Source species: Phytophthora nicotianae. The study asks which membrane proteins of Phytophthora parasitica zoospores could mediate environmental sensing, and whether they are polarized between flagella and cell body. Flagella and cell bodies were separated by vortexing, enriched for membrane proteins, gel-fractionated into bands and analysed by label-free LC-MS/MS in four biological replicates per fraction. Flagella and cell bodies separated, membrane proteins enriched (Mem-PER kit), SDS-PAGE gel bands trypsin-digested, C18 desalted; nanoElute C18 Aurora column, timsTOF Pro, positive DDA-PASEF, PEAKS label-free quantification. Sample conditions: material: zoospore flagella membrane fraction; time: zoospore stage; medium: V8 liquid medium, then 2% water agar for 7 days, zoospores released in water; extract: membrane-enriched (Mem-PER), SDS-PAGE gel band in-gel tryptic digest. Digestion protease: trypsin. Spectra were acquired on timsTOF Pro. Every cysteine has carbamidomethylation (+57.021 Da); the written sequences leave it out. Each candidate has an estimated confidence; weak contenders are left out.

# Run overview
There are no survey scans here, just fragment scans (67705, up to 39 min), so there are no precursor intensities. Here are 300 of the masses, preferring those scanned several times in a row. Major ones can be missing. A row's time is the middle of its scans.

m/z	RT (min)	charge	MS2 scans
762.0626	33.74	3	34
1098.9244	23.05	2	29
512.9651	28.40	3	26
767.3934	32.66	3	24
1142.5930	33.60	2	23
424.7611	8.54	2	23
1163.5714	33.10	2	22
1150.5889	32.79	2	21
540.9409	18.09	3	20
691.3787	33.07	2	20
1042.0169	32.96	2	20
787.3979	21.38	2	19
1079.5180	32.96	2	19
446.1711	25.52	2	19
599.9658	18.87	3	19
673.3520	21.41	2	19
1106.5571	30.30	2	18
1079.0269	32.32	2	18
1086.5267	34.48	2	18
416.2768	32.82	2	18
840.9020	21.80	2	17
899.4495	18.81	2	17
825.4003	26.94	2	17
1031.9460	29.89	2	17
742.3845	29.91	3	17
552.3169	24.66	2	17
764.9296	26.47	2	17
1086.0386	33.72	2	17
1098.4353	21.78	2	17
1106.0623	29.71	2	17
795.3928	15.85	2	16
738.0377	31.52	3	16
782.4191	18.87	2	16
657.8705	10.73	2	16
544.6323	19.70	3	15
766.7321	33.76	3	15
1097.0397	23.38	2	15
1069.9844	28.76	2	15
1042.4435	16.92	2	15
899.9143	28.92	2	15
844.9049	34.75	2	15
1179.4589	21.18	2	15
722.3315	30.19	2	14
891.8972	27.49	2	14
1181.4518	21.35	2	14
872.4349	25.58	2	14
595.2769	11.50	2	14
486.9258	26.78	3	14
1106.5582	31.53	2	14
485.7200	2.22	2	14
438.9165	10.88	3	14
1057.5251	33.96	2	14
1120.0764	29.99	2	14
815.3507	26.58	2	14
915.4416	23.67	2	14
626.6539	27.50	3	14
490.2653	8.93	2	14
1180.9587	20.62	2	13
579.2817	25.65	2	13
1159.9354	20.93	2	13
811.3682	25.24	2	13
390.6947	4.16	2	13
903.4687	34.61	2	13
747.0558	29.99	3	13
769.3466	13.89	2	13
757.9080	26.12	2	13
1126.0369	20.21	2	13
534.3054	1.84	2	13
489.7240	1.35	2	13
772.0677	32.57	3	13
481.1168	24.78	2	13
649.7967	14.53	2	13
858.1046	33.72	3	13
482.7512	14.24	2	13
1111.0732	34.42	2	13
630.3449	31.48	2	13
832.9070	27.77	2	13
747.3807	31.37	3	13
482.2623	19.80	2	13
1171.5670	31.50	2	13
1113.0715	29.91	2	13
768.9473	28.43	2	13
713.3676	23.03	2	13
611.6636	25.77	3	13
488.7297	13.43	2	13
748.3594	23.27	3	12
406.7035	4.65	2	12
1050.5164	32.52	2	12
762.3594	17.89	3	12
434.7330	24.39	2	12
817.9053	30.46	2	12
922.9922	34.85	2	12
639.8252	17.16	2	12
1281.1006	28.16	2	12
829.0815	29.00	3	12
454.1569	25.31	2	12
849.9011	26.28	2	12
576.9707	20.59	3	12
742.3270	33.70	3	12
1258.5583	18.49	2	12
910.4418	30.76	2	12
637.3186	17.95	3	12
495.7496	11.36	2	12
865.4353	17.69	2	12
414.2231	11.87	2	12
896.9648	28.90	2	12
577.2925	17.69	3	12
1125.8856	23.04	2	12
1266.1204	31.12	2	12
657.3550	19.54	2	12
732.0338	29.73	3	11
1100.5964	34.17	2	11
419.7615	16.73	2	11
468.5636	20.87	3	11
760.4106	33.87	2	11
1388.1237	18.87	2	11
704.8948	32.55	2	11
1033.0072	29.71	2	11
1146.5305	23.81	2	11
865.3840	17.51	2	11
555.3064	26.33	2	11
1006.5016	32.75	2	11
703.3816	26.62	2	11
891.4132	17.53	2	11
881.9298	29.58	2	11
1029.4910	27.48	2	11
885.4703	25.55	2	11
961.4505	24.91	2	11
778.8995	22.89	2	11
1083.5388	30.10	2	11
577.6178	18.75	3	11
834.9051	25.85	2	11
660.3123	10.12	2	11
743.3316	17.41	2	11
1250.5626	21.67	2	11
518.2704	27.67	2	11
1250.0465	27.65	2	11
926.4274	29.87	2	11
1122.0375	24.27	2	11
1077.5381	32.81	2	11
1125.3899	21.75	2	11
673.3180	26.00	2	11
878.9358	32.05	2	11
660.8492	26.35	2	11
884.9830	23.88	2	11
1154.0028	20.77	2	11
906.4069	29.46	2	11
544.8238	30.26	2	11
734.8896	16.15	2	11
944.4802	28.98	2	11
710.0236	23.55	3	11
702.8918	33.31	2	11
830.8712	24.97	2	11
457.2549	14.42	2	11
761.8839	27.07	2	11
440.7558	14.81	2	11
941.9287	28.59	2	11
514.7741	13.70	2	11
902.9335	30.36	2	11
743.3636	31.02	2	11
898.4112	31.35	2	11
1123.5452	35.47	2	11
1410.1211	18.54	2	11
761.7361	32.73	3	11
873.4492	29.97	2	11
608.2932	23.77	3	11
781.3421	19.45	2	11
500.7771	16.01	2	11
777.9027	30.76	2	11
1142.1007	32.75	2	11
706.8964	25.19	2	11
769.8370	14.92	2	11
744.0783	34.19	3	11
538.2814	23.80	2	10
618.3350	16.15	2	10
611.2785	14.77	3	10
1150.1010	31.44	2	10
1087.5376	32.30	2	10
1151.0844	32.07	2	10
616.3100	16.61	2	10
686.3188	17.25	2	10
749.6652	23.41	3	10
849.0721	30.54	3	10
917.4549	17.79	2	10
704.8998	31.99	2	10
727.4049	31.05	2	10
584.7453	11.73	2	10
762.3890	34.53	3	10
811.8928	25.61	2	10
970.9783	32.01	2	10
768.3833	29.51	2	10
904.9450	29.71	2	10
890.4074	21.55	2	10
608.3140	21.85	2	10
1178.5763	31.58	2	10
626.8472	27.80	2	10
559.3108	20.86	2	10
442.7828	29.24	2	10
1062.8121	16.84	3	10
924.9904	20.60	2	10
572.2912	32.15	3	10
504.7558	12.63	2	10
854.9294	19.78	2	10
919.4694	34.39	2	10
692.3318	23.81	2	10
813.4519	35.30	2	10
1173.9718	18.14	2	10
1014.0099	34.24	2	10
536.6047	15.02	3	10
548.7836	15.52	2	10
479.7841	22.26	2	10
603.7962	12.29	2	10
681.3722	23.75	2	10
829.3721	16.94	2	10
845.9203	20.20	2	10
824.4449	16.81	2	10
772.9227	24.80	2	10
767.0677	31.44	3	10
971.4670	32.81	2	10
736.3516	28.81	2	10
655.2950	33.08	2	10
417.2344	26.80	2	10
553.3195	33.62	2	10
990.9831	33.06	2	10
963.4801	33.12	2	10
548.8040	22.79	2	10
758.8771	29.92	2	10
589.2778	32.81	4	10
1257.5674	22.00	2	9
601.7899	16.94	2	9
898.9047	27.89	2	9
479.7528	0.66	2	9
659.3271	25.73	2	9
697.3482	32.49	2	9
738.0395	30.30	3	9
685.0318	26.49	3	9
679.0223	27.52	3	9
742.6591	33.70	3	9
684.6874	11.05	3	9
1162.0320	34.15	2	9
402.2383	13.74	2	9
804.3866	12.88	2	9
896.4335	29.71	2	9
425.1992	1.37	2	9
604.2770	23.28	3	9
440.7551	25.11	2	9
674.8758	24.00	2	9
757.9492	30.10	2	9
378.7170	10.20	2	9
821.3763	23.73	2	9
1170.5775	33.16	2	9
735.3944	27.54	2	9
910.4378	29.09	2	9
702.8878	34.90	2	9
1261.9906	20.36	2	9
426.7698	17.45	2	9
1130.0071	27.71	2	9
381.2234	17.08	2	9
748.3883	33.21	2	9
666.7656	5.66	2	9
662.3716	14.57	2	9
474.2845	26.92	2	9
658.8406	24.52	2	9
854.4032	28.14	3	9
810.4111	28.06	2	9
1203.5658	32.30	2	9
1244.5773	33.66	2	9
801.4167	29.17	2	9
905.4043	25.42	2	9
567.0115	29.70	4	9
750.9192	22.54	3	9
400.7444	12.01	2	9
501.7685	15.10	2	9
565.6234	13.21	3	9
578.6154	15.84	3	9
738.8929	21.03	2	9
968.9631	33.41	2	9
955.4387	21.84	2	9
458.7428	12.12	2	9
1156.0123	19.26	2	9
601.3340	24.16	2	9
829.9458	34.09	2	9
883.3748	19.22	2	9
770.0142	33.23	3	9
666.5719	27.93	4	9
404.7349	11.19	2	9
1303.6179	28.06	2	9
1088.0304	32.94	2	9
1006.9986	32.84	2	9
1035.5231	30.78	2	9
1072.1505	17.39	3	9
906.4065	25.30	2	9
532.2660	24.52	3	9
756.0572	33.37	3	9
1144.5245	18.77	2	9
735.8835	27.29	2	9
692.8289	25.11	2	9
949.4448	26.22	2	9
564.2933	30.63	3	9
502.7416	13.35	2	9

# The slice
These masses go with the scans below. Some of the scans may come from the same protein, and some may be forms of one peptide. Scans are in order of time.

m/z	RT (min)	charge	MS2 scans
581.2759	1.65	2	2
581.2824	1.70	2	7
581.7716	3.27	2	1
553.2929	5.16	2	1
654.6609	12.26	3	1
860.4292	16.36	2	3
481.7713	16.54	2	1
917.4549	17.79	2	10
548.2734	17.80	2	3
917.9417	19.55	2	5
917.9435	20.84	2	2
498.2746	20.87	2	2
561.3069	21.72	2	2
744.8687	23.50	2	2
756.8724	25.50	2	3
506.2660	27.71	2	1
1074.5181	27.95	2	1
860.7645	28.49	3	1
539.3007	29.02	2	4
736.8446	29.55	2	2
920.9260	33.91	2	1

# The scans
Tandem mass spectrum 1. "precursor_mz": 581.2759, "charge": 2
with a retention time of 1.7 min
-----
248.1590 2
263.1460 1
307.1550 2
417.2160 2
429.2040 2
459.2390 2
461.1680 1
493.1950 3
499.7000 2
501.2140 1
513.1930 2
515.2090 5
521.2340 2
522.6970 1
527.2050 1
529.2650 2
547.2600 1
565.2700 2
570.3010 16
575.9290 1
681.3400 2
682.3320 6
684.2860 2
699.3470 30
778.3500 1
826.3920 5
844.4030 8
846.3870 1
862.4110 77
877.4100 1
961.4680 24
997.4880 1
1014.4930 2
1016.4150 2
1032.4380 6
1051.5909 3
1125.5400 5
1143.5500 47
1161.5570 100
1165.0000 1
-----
Fragment assignments:
ion	m/z
y2	248.1590
y5	570.3010
y6	699.3470
y7	862.4110
y8	961.4680
y6-H2O	681.3400
y7-H2O	844.4030
y9-H2O	1014.4930
parent	1161.5570
Plausible peptides:
1) EAVYEGQHTK [90%]

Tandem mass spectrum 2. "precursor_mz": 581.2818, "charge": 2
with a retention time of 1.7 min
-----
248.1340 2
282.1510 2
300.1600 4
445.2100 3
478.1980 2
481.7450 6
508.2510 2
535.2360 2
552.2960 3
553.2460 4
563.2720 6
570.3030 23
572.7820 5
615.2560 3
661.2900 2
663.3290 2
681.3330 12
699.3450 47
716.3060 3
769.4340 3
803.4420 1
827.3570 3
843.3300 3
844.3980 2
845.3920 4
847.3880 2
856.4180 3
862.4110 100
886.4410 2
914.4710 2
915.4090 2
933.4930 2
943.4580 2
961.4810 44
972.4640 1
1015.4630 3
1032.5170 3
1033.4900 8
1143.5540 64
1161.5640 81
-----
The same precursor as scan 1 and at about the same time. Shared peaks include that scan's y5, y6, y7 and y8.
Fragment assignments:
ion	m/z
y5	570.3030
y6	699.3450
y7	862.4110
y8	961.4810
y9	1032.5170
b3	300.1600
b9	1015.4630
y5-H2O	552.2960
y6-H2O	681.3330
y7-H2O	844.3980
y7-NH3	845.3920
y9-NH3++	508.2510
b4-H2O	445.2100
parent	1161.5640
YEGQ internal	478.1980
Plausible peptides:
1) EAVYEGQHTK [99%]

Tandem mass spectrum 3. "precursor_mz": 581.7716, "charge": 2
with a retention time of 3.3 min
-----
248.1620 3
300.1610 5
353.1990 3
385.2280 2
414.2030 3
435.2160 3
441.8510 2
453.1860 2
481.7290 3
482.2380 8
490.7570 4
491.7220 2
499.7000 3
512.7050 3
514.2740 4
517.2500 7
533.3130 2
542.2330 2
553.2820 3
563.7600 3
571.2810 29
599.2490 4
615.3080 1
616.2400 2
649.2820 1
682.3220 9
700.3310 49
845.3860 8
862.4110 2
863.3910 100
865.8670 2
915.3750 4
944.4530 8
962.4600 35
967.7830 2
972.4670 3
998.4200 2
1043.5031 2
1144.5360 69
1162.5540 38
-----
Compared with scan 2, this peptide measures about 0.98 Da heavier. The peaks in common include that scan's b3. Shifted by that mass: that scan's y5 to 571.2810, y6 to 700.3310, y7 to 863.3910, y8 to 962.4600.
Fragment assignments:
ion	m/z
y2	248.1620
y5	571.2810
y6	700.3310
y7	863.3910
y8	962.4600
y8++	481.7290
y9++	517.2500
b3	300.1610
b6	649.2820
b8	915.3750
y5-H2O	553.2820
y6-H2O	682.3220
y7-H2O	845.3860
y8-H2O	944.4530
b9-H2O	998.4200
Plausible peptides:
1) EAVYEGQ(deam)HTK [95%]

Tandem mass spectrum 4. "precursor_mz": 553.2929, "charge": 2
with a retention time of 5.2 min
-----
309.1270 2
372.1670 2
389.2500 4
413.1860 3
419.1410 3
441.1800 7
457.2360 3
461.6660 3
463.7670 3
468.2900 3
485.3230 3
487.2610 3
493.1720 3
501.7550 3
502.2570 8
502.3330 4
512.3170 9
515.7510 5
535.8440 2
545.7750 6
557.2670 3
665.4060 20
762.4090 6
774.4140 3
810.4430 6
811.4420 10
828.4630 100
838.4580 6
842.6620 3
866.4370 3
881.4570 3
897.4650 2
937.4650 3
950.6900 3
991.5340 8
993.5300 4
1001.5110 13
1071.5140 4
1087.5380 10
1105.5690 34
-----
Fragment assignments:
ion	m/z
y3	389.2500
y4	502.3330
y5	665.4060
y6	828.4630
y7	991.5340
b3	441.1800
y6-NH3	811.4420
a3	413.1860
parent	1105.5690
Plausible peptides:
1) NYYYINKK [99%]

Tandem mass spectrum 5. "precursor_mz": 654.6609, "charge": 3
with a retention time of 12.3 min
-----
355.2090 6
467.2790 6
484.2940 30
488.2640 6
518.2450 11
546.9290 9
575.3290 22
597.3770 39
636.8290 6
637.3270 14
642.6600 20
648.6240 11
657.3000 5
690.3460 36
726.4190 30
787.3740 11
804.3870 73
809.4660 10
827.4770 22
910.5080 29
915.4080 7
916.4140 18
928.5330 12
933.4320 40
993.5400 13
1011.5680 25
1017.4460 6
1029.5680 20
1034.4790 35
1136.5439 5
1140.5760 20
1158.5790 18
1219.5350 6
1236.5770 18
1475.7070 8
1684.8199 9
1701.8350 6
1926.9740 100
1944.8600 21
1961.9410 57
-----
Fragment assignments:
ion	m/z
y6	690.3460
y7	804.3870
y8	933.4320
y9	1034.4790
y11	1236.5770
b4	484.2940
b5	597.3770
b6	726.4190
b7	827.4770
b9	1029.5680
b11++	636.8290
b15	1701.8350
y7-NH3	787.3740
y8-H2O	915.4080
y8-NH3	916.4140
y9-NH3	1017.4460
y11-NH3	1219.5350
b7-H2O	809.4660
b8-H2O	910.5080
b9-H2O	1011.5680
b15-NH3	1684.8199
Plausible peptides:
1) KNLQIETTTENDSNINK [90%]

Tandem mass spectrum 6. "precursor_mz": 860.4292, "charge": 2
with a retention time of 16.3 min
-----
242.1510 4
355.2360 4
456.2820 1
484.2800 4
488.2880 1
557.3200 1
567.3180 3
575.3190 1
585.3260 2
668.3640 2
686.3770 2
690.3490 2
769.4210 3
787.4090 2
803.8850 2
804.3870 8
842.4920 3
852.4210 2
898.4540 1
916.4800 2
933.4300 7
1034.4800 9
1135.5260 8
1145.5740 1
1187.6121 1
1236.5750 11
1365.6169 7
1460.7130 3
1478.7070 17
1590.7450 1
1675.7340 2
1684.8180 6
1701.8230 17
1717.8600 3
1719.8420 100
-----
Compared with scan 5, this peptide measures about 242.12 Da lighter. Recurring here: scan 5's y6, y7, y8, y9 and y11.
Fragment assignments:
ion	m/z
y4	488.2880
y5	575.3190
y6	690.3490
y7	804.3870
y8	933.4300
y9	1034.4800
y10	1135.5260
y11	1236.5750
y12	1365.6169
y13	1478.7070
y14++	803.8850
b2	242.1510
b3	355.2360
b4	484.2800
b5	585.3260
b6	686.3770
b5-H2O	567.3180
b6-H2O	668.3640
b7-H2O	769.4210
b8-H2O	898.4540
a4	456.2820
parent	1719.8420
Plausible peptides:
1) LQIETTTENDSNINK [99%]

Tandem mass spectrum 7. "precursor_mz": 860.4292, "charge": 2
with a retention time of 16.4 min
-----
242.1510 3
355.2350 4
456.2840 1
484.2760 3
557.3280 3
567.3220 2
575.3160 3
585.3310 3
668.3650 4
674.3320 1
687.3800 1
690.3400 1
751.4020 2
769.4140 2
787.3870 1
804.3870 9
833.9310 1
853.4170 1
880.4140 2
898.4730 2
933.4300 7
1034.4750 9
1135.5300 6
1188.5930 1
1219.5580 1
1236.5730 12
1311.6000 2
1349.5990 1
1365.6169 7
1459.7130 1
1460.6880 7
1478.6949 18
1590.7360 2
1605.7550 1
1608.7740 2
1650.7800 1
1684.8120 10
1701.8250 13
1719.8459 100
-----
The same precursor as scan 6 and at about the same time. Shared peaks include scan 6's y6, y7, y8, y9, y10, y11, y12 and y13.
Fragment assignments:
ion	m/z
y5	575.3160
y6	690.3400
y7	804.3870
y8	933.4300
y9	1034.4750
y10	1135.5300
y11	1236.5730
y12	1365.6169
y13	1478.6949
b2	242.1510
b3	355.2350
b4	484.2760
b5	585.3310
b13	1459.7130
y11-NH3	1219.5580
y13-H2O	1460.6880
b5-H2O	567.3220
b6-H2O	668.3650
b7-H2O	769.4140
a4	456.2840
a5	557.3280
parent	1719.8459
Plausible peptides:
1) LQIETTTENDSNINK [99%]

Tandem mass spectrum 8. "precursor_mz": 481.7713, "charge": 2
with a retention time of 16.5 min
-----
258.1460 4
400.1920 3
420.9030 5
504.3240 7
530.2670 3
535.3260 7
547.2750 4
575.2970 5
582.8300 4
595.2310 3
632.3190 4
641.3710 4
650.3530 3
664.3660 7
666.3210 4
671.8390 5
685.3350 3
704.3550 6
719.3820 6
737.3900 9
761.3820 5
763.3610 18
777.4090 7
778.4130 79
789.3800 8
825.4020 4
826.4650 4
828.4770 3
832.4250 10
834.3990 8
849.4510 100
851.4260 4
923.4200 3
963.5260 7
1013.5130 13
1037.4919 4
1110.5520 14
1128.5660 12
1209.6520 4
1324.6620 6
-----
Fragment assignments:
ion	m/z
y4	535.3260
y5	664.3660
y6	778.4130
y7	849.4510
y2-NH3	258.1460
y6-NH3	761.3820
y7-NH3	832.4250
Plausible peptides:
1) IANEFLQK [99%]

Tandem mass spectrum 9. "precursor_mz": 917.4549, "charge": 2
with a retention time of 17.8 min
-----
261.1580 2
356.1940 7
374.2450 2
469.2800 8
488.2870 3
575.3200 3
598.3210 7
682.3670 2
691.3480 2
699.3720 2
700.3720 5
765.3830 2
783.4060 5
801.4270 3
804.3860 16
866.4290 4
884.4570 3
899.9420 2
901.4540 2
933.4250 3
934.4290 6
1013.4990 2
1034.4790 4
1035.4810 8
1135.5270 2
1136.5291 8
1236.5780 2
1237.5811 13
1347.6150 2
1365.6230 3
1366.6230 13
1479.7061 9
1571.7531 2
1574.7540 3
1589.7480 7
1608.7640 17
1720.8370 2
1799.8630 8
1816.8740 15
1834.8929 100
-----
Compared with scan 6, this peptide measures about 114.05 Da heavier. The peaks in common include that scan's y4, y5, y7, y8, y9, y10, y11 and y12. Shifted by that mass: scan 6's b2 to 356.1940 (b3 here), b3 to 469.2800 (b4 here), b4 to 598.3210 (b5 here), b5 to 699.3720 (b6 here).
Fragment assignments:
ion	m/z
y2	261.1580
y3	374.2450
y4	488.2870
y5	575.3200
y7	804.3860
y8	933.4250
y9	1034.4790
y10	1135.5270
y11	1236.5780
y12	1365.6230
b3	356.1940
b4	469.2800
b5	598.3210
b6	699.3720
b8	901.4540
y12-H2O	1347.6150
y14-NH3	1589.7480
b7-NH3	783.4060
b9-NH3	1013.4990
Plausible peptides:
1) NLQIETTTENDSNINK [99%]

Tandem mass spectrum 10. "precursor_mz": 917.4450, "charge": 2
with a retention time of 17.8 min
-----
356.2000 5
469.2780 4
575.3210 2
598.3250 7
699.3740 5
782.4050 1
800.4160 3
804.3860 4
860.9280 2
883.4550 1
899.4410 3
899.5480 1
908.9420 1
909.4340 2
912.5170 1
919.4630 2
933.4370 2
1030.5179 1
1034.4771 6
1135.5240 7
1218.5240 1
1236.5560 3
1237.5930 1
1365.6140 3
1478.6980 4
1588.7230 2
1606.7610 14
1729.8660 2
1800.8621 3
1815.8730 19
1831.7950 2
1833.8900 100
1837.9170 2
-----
The same precursor as scan 9 and at about the same time. Shared peaks include scan 9's b5, b6, y5, y7, y8, y9, y10 and y12.
Fragment assignments:
ion	m/z
y5	575.3210
y7	804.3860
y8	933.4370
y9	1034.4771
y10	1135.5240
y12	1365.6140
y13	1478.6980
y14	1606.7610
b4	469.2780
b5	598.3250
b6	699.3740
b7	800.4160
b7-H2O	782.4050
b8-H2O	883.4550
parent-NH3++	908.9420
parent	1833.8900
Plausible peptides:
1) NLQIETTTENDSNINK [99%]

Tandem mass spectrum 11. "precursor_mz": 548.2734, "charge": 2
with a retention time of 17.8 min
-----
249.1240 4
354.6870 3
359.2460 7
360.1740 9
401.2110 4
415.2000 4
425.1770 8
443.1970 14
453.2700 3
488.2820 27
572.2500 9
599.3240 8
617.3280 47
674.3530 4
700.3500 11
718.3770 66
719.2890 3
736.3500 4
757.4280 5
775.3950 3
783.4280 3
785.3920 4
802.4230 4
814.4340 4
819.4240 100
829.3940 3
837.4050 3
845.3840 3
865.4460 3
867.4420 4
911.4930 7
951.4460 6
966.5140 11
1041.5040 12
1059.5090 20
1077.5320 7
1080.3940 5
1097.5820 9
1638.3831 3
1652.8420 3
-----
Fragment assignments:
ion	m/z
y3	359.2460
y4	488.2820
y5	617.3280
y6	718.3770
y7	819.4240
y7-H2O++	401.2110
b6-H2O	719.2890
a2	249.1240
Plausible peptides:
1) EFTTEELAR [99%]

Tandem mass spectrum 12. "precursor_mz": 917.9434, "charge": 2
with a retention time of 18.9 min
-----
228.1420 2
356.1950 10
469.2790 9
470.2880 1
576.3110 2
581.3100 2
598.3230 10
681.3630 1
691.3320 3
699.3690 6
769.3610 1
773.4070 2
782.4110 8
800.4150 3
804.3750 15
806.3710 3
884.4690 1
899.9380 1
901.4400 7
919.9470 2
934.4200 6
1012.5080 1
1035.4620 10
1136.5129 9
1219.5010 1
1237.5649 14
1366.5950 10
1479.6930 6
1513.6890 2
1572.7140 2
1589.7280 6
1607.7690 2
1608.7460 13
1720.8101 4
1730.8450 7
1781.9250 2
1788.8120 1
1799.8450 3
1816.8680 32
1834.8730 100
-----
Against scan 9, the neutral mass is about 0.98 Da heavier. Shared peaks include scan 9's b3, b4, b5 and b6. Shifted by that mass: scan 9's y5 to 576.3110, y8 to 934.4200, y9 to 1035.4620, y10 to 1136.5129, y11 to 1237.5649.
Fragment assignments:
ion	m/z
y5	576.3110
y6	691.3320
y8	934.4200
y9	1035.4620
y10	1136.5129
y11	1237.5649
y12	1366.5950
y13	1479.6930
y14	1607.7690
y14++	804.3750
y15	1720.8101
b3	356.1950
b4	469.2790
b5	598.3230
b6	699.3690
b7	800.4150
y14-H2O	1589.7280
b6-H2O	681.3630
b7-H2O	782.4110
b9-H2O	1012.5080
parent	1834.8730
Plausible peptides:
1) NLQIETTTENDSNIN(deam)K [50%]
2) NLQIETTTENDSN(deam)INK [45%]

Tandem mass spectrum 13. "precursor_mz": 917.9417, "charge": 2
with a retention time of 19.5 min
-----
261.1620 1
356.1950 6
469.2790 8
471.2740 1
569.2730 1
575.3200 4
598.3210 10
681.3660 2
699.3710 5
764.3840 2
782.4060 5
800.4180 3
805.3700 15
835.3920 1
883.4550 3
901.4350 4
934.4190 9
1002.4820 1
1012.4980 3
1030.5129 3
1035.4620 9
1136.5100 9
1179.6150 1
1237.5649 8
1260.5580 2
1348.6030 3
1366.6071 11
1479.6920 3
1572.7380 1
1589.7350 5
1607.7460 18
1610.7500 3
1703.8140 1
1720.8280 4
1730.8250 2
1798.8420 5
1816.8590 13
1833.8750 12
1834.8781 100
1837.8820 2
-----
Compared with scan 9, this peptide measures about 0.97 Da heavier. Shared peaks include scan 9's b3, b4, b5, b6 and y5. Shifted by that mass: scan 9's y7 to 805.3700, y8 to 934.4190, y9 to 1035.4620, y10 to 1136.5100, y11 to 1237.5649.
Fragment assignments:
ion	m/z
y5	575.3200
y7	805.3700
y8	934.4190
y9	1035.4620
y10	1136.5100
y11	1237.5649
y12	1366.6071
y13	1479.6920
y14	1607.7460
y15	1720.8280
b3	356.1950
b4	469.2790
b5	598.3210
b6	699.3710
b7	800.4180
b9	1030.5129
b11	1260.5580
y12-H2O	1348.6030
y14-H2O	1589.7350
y15-NH3	1703.8140
b6-H2O	681.3660
b7-H2O	782.4060
b8-H2O	883.4550
b9-H2O	1012.4980
parent	1834.8781
Plausible peptides:
1) NLQIETTTEN(deam)DSNINK [90%]

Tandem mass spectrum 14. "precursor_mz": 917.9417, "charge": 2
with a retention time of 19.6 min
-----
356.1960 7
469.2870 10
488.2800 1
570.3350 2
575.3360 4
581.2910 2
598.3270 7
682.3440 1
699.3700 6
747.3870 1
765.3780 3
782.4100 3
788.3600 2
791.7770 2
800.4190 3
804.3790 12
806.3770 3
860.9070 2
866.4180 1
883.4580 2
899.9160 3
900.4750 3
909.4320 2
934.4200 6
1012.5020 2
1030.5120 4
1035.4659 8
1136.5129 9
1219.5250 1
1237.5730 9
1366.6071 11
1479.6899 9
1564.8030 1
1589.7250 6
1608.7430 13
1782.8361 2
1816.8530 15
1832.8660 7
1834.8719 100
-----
Fragment assignments:
ion	m/z
y4	488.2800
y8	934.4200
y9	1035.4659
y10	1136.5129
y11	1237.5730
y12	1366.6071
y13	1479.6899
y14++	804.3790
b3	356.1960
b5	598.3270
b6	699.3700
b7	800.4190
b9	1030.5120
y14-H2O	1589.7250
b5-NH3	581.2910
b6-NH3	682.3440
b7-H2O	782.4100
b8-H2O	883.4580
b9-H2O	1012.5020
parent-NH3++	909.4320
parent	1834.8719
Plausible peptides:
1) NLQIETTTEN(deam)DSNINK [45%]
2) NLQIETTTENDSNIN(deam)K [25%]
3) NLQIETTTENDSN(deam)INK [20%]

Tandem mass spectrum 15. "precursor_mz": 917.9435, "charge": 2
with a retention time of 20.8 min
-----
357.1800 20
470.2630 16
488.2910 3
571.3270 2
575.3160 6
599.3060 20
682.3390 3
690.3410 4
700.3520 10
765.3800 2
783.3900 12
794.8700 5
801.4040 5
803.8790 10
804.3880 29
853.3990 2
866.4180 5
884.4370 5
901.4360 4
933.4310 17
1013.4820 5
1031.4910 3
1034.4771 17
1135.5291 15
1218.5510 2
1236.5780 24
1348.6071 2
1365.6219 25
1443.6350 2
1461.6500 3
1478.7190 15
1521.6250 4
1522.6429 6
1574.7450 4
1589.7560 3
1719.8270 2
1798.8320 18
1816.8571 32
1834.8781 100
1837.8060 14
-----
Relative to scan 9, this peptide measures about 0.98 Da heavier. The peaks in common include that scan's y4, y5, y7, y8, y9, y10, y11 and y12. Moved by the same mass: scan 9's b3 to 357.1800, b4 to 470.2630, b5 to 599.3060, b6 to 700.3520.
Fragment assignments:
ion	m/z
y4	488.2910
y5	575.3160
y6	690.3410
y7	804.3880
y8	933.4310
y9	1034.4771
y10	1135.5291
y11	1236.5780
y12	1365.6219
y13	1478.7190
y14++	803.8790
y15	1719.8270
b3	357.1800
b4	470.2630
b5	599.3060
b6	700.3520
b7	801.4040
b9	1031.4910
b13	1461.6500
b14	1574.7450
y11-H2O	1218.5510
y12-NH3	1348.6071
y14-NH3	1589.7560
y14-H2O++	794.8700
b6-H2O	682.3390
b7-H2O	783.3900
b8-H2O	884.4370
b9-H2O	1013.4820
b13-H2O	1443.6350
parent	1834.8781
Plausible peptides:
1) N(deam)LQIETTTENDSNINK [98%]

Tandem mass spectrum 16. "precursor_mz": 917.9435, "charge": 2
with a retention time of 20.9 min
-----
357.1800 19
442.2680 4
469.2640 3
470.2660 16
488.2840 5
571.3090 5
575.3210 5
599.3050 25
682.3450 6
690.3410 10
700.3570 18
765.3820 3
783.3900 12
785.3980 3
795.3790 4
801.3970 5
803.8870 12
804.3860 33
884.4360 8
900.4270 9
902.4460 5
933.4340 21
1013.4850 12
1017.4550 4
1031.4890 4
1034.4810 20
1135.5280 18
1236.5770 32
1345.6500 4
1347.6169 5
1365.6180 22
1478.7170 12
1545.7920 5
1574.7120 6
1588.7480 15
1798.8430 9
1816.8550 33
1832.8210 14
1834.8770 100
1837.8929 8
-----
The same precursor as scan 15 and at about the same time. Recurring here: that scan's y7, y8, y9, y10, y11, y12, y13 and y14++.
Fragment assignments:
ion	m/z
y4	488.2840
y5	575.3210
y6	690.3410
y7	804.3860
y8	933.4340
y9	1034.4810
y10	1135.5280
y11	1236.5770
y12	1365.6180
y13	1478.7170
y14++	803.8870
b3	357.1800
b4	470.2660
b5	599.3050
b6	700.3570
b7	801.3970
b8	902.4460
b9	1031.4890
b12	1347.6169
b14	1574.7120
y9-NH3	1017.4550
y14-H2O	1588.7480
y14-NH3++	795.3790
b6-H2O	682.3450
b7-H2O	783.3900
b8-H2O	884.4360
b9-H2O	1013.4850
a4	442.2680
a5	571.3090
parent	1834.8770
Plausible peptides:
1) N(deam)LQIETTTENDSNINK [99%]

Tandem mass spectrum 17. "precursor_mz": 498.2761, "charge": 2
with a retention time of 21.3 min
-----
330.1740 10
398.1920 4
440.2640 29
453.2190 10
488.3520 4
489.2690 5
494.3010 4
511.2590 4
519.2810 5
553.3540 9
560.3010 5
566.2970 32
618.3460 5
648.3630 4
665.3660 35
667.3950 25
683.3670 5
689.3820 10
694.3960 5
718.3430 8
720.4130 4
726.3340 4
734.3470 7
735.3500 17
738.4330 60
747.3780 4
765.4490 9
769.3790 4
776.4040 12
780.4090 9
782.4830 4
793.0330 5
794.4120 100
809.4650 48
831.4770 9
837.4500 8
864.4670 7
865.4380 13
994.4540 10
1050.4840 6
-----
Fragment assignments:
ion	m/z
y4	440.2640
y5	553.3540
y6	667.3950
y7	738.4330
y8	809.4650
parent-H2O++	489.2690
Plausible peptides:
1) WAANLPAPR [95%]

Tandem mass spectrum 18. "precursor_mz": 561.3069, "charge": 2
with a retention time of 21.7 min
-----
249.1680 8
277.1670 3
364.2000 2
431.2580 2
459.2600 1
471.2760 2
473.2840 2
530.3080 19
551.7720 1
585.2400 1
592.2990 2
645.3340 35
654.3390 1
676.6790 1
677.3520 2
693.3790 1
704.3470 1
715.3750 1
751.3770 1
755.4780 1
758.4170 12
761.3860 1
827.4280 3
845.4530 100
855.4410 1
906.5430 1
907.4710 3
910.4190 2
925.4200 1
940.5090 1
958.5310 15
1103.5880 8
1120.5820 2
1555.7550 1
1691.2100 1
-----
Fragment assignments:
ion	m/z
y4	473.2840
y5	530.3080
y6	645.3340
y7	758.4170
y8	845.4530
y9	958.5310
b5	592.2990
b4-H2O	459.2600
Plausible peptides:
1) YLSLDGAVQR [99%]

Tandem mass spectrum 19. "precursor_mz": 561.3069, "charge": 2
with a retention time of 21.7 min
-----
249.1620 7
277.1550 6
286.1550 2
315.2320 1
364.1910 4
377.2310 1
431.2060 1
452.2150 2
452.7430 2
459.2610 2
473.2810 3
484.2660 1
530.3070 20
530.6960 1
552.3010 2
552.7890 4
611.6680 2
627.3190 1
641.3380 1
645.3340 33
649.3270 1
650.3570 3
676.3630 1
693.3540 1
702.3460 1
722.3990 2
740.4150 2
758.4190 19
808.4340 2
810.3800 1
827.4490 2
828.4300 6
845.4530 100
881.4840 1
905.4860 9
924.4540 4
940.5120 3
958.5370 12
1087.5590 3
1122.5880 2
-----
The same precursor as scan 18 and at about the same time. The peaks in common include scan 18's y4, y5, y6, y7, y8 and y9.
Fragment assignments:
ion	m/z
y4	473.2810
y5	530.3070
y6	645.3340
y7	758.4190
y8	845.4530
y9	958.5370
b2	277.1550
b3	364.1910
b6	649.3270
y2-NH3	286.1550
y6-H2O	627.3190
y7-H2O	740.4150
y8-H2O	827.4490
y8-NH3	828.4300
b4-H2O	459.2610
b7-H2O	702.3460
a2	249.1620
parent-H2O++	552.3010
parent-NH3++	552.7890
Plausible peptides:
1) YLSLDGAVQR [99%]

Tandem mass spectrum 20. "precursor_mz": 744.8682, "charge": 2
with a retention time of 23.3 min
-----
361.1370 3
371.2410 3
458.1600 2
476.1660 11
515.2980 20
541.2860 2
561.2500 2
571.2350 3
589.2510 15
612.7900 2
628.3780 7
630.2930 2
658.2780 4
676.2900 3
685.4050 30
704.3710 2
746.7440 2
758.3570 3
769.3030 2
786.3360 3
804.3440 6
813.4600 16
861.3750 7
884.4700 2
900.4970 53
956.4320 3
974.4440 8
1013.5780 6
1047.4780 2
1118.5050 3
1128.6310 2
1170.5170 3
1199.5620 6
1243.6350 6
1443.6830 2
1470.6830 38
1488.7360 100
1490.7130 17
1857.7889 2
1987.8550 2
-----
Fragment assignments:
ion	m/z
y3	371.2410
y5	515.2980
y6	628.3780
y7	685.4050
y8	813.4600
y9	900.4970
y10	1013.5780
y12	1243.6350
b4	361.1370
b5	476.1660
b6	589.2510
b7	676.2900
b8	804.3440
b9	861.3750
b10	974.4440
b12	1118.5050
b5-H2O	458.1600
b6-H2O	571.2350
b7-H2O	658.2780
b8-H2O	786.3360
b10-H2O	956.4320
b13-H2O	1199.5620
parent	1488.7360
Plausible peptides:
1) SSADDISQGLGSVPR [99%]

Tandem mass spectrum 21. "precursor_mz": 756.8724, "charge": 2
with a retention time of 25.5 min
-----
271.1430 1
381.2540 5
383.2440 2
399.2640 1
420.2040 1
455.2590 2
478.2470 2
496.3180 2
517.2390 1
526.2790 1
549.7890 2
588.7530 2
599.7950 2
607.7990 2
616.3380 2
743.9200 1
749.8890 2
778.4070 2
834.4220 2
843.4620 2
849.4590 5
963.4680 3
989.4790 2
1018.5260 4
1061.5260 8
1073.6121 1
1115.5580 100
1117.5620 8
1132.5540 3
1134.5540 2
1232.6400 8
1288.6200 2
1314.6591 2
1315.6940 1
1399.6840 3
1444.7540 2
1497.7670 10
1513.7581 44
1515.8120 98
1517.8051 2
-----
Fragment assignments: no ion series assigned
Plausible peptides: not identified

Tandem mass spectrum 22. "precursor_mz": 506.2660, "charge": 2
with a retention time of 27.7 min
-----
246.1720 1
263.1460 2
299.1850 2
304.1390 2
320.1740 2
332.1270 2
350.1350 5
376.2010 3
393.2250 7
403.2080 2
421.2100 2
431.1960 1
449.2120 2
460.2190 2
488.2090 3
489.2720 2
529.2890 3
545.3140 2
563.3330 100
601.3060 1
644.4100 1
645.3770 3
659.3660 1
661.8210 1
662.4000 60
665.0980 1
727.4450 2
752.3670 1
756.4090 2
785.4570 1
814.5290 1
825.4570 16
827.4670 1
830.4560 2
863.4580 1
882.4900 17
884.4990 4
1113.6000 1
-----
Fragment assignments:
ion	m/z
y3	393.2250
y5	563.3330
y6	662.4000
y7	825.4570
y8	882.4900
b3	350.1350
b4	449.2120
y3-NH3	376.2010
y6-NH3	645.3770
b3-H2O	332.1270
b4-H2O	431.1960
b5-H2O	488.2090
b6-H2O	601.3060
a4	421.2100
Plausible peptides:
1) EGYVGLFAR [99%]

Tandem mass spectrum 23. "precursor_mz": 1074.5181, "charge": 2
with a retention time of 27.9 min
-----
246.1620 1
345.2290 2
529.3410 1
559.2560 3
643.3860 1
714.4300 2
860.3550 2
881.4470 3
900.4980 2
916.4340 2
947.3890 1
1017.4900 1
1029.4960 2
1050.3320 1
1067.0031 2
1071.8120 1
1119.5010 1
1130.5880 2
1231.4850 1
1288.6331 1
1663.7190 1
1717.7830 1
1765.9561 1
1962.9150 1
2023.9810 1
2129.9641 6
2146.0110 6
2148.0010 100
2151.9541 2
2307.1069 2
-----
Fragment assignments:
ion	m/z
y2	246.1620
y3	345.2290
y5	529.3410
y6	643.3860
y7	714.4300
y9	900.4980
y11	1130.5880
y13	1288.6331
y18++	916.4340
y19	1962.9150
y20++	1017.4900
b5	559.2560
b8	860.3550
b9	947.3890
b12-NH3	1231.4850
parent	2148.0010
Plausible peptides:
1) NAMLEGDESATEGEANALVAR [90%]

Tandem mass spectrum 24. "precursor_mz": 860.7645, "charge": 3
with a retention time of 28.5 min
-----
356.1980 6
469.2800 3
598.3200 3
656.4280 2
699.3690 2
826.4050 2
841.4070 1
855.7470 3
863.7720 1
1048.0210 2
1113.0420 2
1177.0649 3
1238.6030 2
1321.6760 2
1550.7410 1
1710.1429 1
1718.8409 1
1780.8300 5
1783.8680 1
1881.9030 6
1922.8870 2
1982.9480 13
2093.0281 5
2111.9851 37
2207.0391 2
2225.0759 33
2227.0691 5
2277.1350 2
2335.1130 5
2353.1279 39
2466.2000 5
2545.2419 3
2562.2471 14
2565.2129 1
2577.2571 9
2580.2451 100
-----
Fragment assignments:
ion	m/z
y11	1321.6760
y13	1550.7410
y15	1780.8300
y16	1881.9030
y17	1982.9480
y18	2111.9851
y19	2225.0759
y19++	1113.0420
y20	2353.1279
y20++	1177.0649
y21	2466.2000
b3	356.1980
b4	469.2800
b5	598.3200
b6	699.3690
y19-H2O	2207.0391
y20-H2O	2335.1130
parent	2580.2451
Plausible peptides:
1) NLQIETTTENDSNINKFQN(deam)DLK [25%]
2) NLQIETTTENDSNINKFQ(deam)NDLK [20%]
3) NLQIETTTENDSN(deam)INKFQNDLK [20%]
4) NLQIETTTENDSNIN(deam)KFQNDLK [20%]

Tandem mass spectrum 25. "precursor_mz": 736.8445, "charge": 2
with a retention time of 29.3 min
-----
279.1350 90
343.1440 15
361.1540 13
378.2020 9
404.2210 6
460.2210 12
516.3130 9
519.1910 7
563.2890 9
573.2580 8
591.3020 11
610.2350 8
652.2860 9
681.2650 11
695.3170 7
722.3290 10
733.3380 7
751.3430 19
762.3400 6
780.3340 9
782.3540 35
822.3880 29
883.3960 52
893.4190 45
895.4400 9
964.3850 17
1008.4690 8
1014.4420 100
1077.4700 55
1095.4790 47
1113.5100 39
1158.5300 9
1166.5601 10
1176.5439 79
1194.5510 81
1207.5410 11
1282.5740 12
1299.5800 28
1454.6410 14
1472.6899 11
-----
Fragment assignments: no ion series assigned
Plausible peptides: unassigned
Seems to contain ions of: SSWVMTCAFEQK/2 at m/z 737.33, with b4 460.2210, y6 782.3540, y7 883.3960, y8 1014.4420, y9 1113.5100, y10 1299.5800

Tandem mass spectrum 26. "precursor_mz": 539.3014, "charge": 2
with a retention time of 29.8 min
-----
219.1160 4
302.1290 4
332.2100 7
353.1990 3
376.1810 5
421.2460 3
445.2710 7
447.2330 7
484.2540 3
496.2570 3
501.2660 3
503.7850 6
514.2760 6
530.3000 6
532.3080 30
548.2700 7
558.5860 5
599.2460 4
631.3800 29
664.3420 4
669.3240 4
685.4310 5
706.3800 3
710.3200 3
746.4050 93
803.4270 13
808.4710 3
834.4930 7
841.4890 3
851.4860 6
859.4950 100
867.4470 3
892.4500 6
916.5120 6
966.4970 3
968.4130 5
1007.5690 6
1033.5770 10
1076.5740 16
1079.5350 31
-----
Fragment assignments:
ion	m/z
y5	445.2710
y6	532.3080
y7	631.3800
y9	859.4950
y10++	503.7850
b2	219.1160
b7	746.4050
b8	803.4270
y9-H2O	841.4890
y9-H2O++	421.2460
parent-H2O++	530.3000
Plausible peptides:
1) AFLDVSIGGAK [99%]

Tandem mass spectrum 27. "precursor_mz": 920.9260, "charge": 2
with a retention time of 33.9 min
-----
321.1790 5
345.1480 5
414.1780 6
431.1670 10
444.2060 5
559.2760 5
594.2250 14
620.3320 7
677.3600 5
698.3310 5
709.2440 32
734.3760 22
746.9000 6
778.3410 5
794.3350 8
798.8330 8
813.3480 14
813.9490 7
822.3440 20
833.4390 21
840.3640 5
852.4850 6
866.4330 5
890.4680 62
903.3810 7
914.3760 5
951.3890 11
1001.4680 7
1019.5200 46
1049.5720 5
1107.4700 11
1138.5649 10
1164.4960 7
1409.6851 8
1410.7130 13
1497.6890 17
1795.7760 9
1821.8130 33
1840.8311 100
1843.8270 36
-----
Fragment assignments:
ion	m/z
y3	321.1790
y6	620.3320
y7	677.3600
y8	734.3760
y9	833.4390
y10	890.4680
y11	1019.5200
y14	1410.7130
b3	431.1670
b4	594.2250
b5	709.2440
b6	822.3440
b7	951.3890
b9	1107.4700
b10	1164.4960
Plausible peptides:
1) DWEYDLEGVGGIGESSK [99%]

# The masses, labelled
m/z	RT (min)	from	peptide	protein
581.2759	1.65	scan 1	EAVYEGQHTK	Cytochrome c oxidase subunit 3 (A0A0W8CRM2)
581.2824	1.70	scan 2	EAVYEGQHTK	Cytochrome c oxidase subunit 3 (A0A0W8CRM2)
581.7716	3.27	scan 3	EAVYEGQ(deam)HTK	Cytochrome c oxidase subunit 3 (A0A0W8CRM2)
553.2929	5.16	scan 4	NYYYINKK	Cytochrome c oxidase subunit 3 (A0A0W8CRM2)
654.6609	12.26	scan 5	KNLQIETTTENDSNINK	Cytochrome c oxidase subunit 3 (A0A0W8CRM2)
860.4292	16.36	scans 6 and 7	LQIETTTENDSNINK	Cytochrome c oxidase subunit 3 (A0A0W8CRM2)
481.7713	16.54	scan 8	IANEFLQK	Cilia- and flagella-associated protein 206 (W2MMV8)
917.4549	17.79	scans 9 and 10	NLQIETTTENDSNINK	Cytochrome c oxidase subunit 3 (A0A0W8CRM2)
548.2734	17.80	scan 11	EFTTEELAR	Uncharacterized protein (W2LAZ2)
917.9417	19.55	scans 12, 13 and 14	NLQIETTTEN(deam)DSNINK	Cytochrome c oxidase subunit 3 (A0A0W8CRM2)
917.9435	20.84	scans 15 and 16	N(deam)LQIETTTENDSNINK	Cytochrome c oxidase subunit 3 (A0A0W8CRM2)
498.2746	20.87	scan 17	WAANLPAPR	Cilia- and flagella-associated protein 206 (W2MMV8)
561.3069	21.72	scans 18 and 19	YLSLDGAVQR	Cilia- and flagella-associated protein 206 (W2MMV8)
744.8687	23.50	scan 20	SSADDISQGLGSVPR	Cilia- and flagella-associated protein 206 (W2MMV8)
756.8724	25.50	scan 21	not assigned	-
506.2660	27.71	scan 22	EGYVGLFAR	Cilia- and flagella-associated protein 206 (W2MMV8)
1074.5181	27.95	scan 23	NAMLEGDESATEGEANALVAR	Cilia- and flagella-associated protein 206 (W2MMV8)
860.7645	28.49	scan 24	NLQIETTTENDSNINKFQN(deam)DLK (site uncertain)	Cytochrome c oxidase subunit 3 (A0A0W8CRM2)
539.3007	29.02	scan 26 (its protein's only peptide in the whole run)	AFLDVSIGGAK	Peptidyl-prolyl cis-trans isomerase (W2I987) (rests on one peptide)
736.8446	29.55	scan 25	not assigned	-
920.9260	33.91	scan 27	DWEYDLEGVGGIGESSK	Cilia- and flagella-associated protein 206 (W2MMV8)

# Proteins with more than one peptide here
- Scans 1, 2, 3, 4, 5, 6, 7, 9, 10, 12, 13, 14, 15, 16 and 24: 6 peptides of Cytochrome c oxidase subunit 3 (AM587_10002281, A0A0W8CRM2). These scans cover residues 3-32 and 107-116 of its 305 residues.
- Scans 8, 17, 18, 19, 20, 22, 23 and 27: 7 peptides of Cilia- and flagella-associated protein 206 (L914_15817, W2MMV8). These scans cover residues 32-52, 72-80, 102-118, 201-208, 359-368, 938-952 and 1244-1252 of its 2031 residues.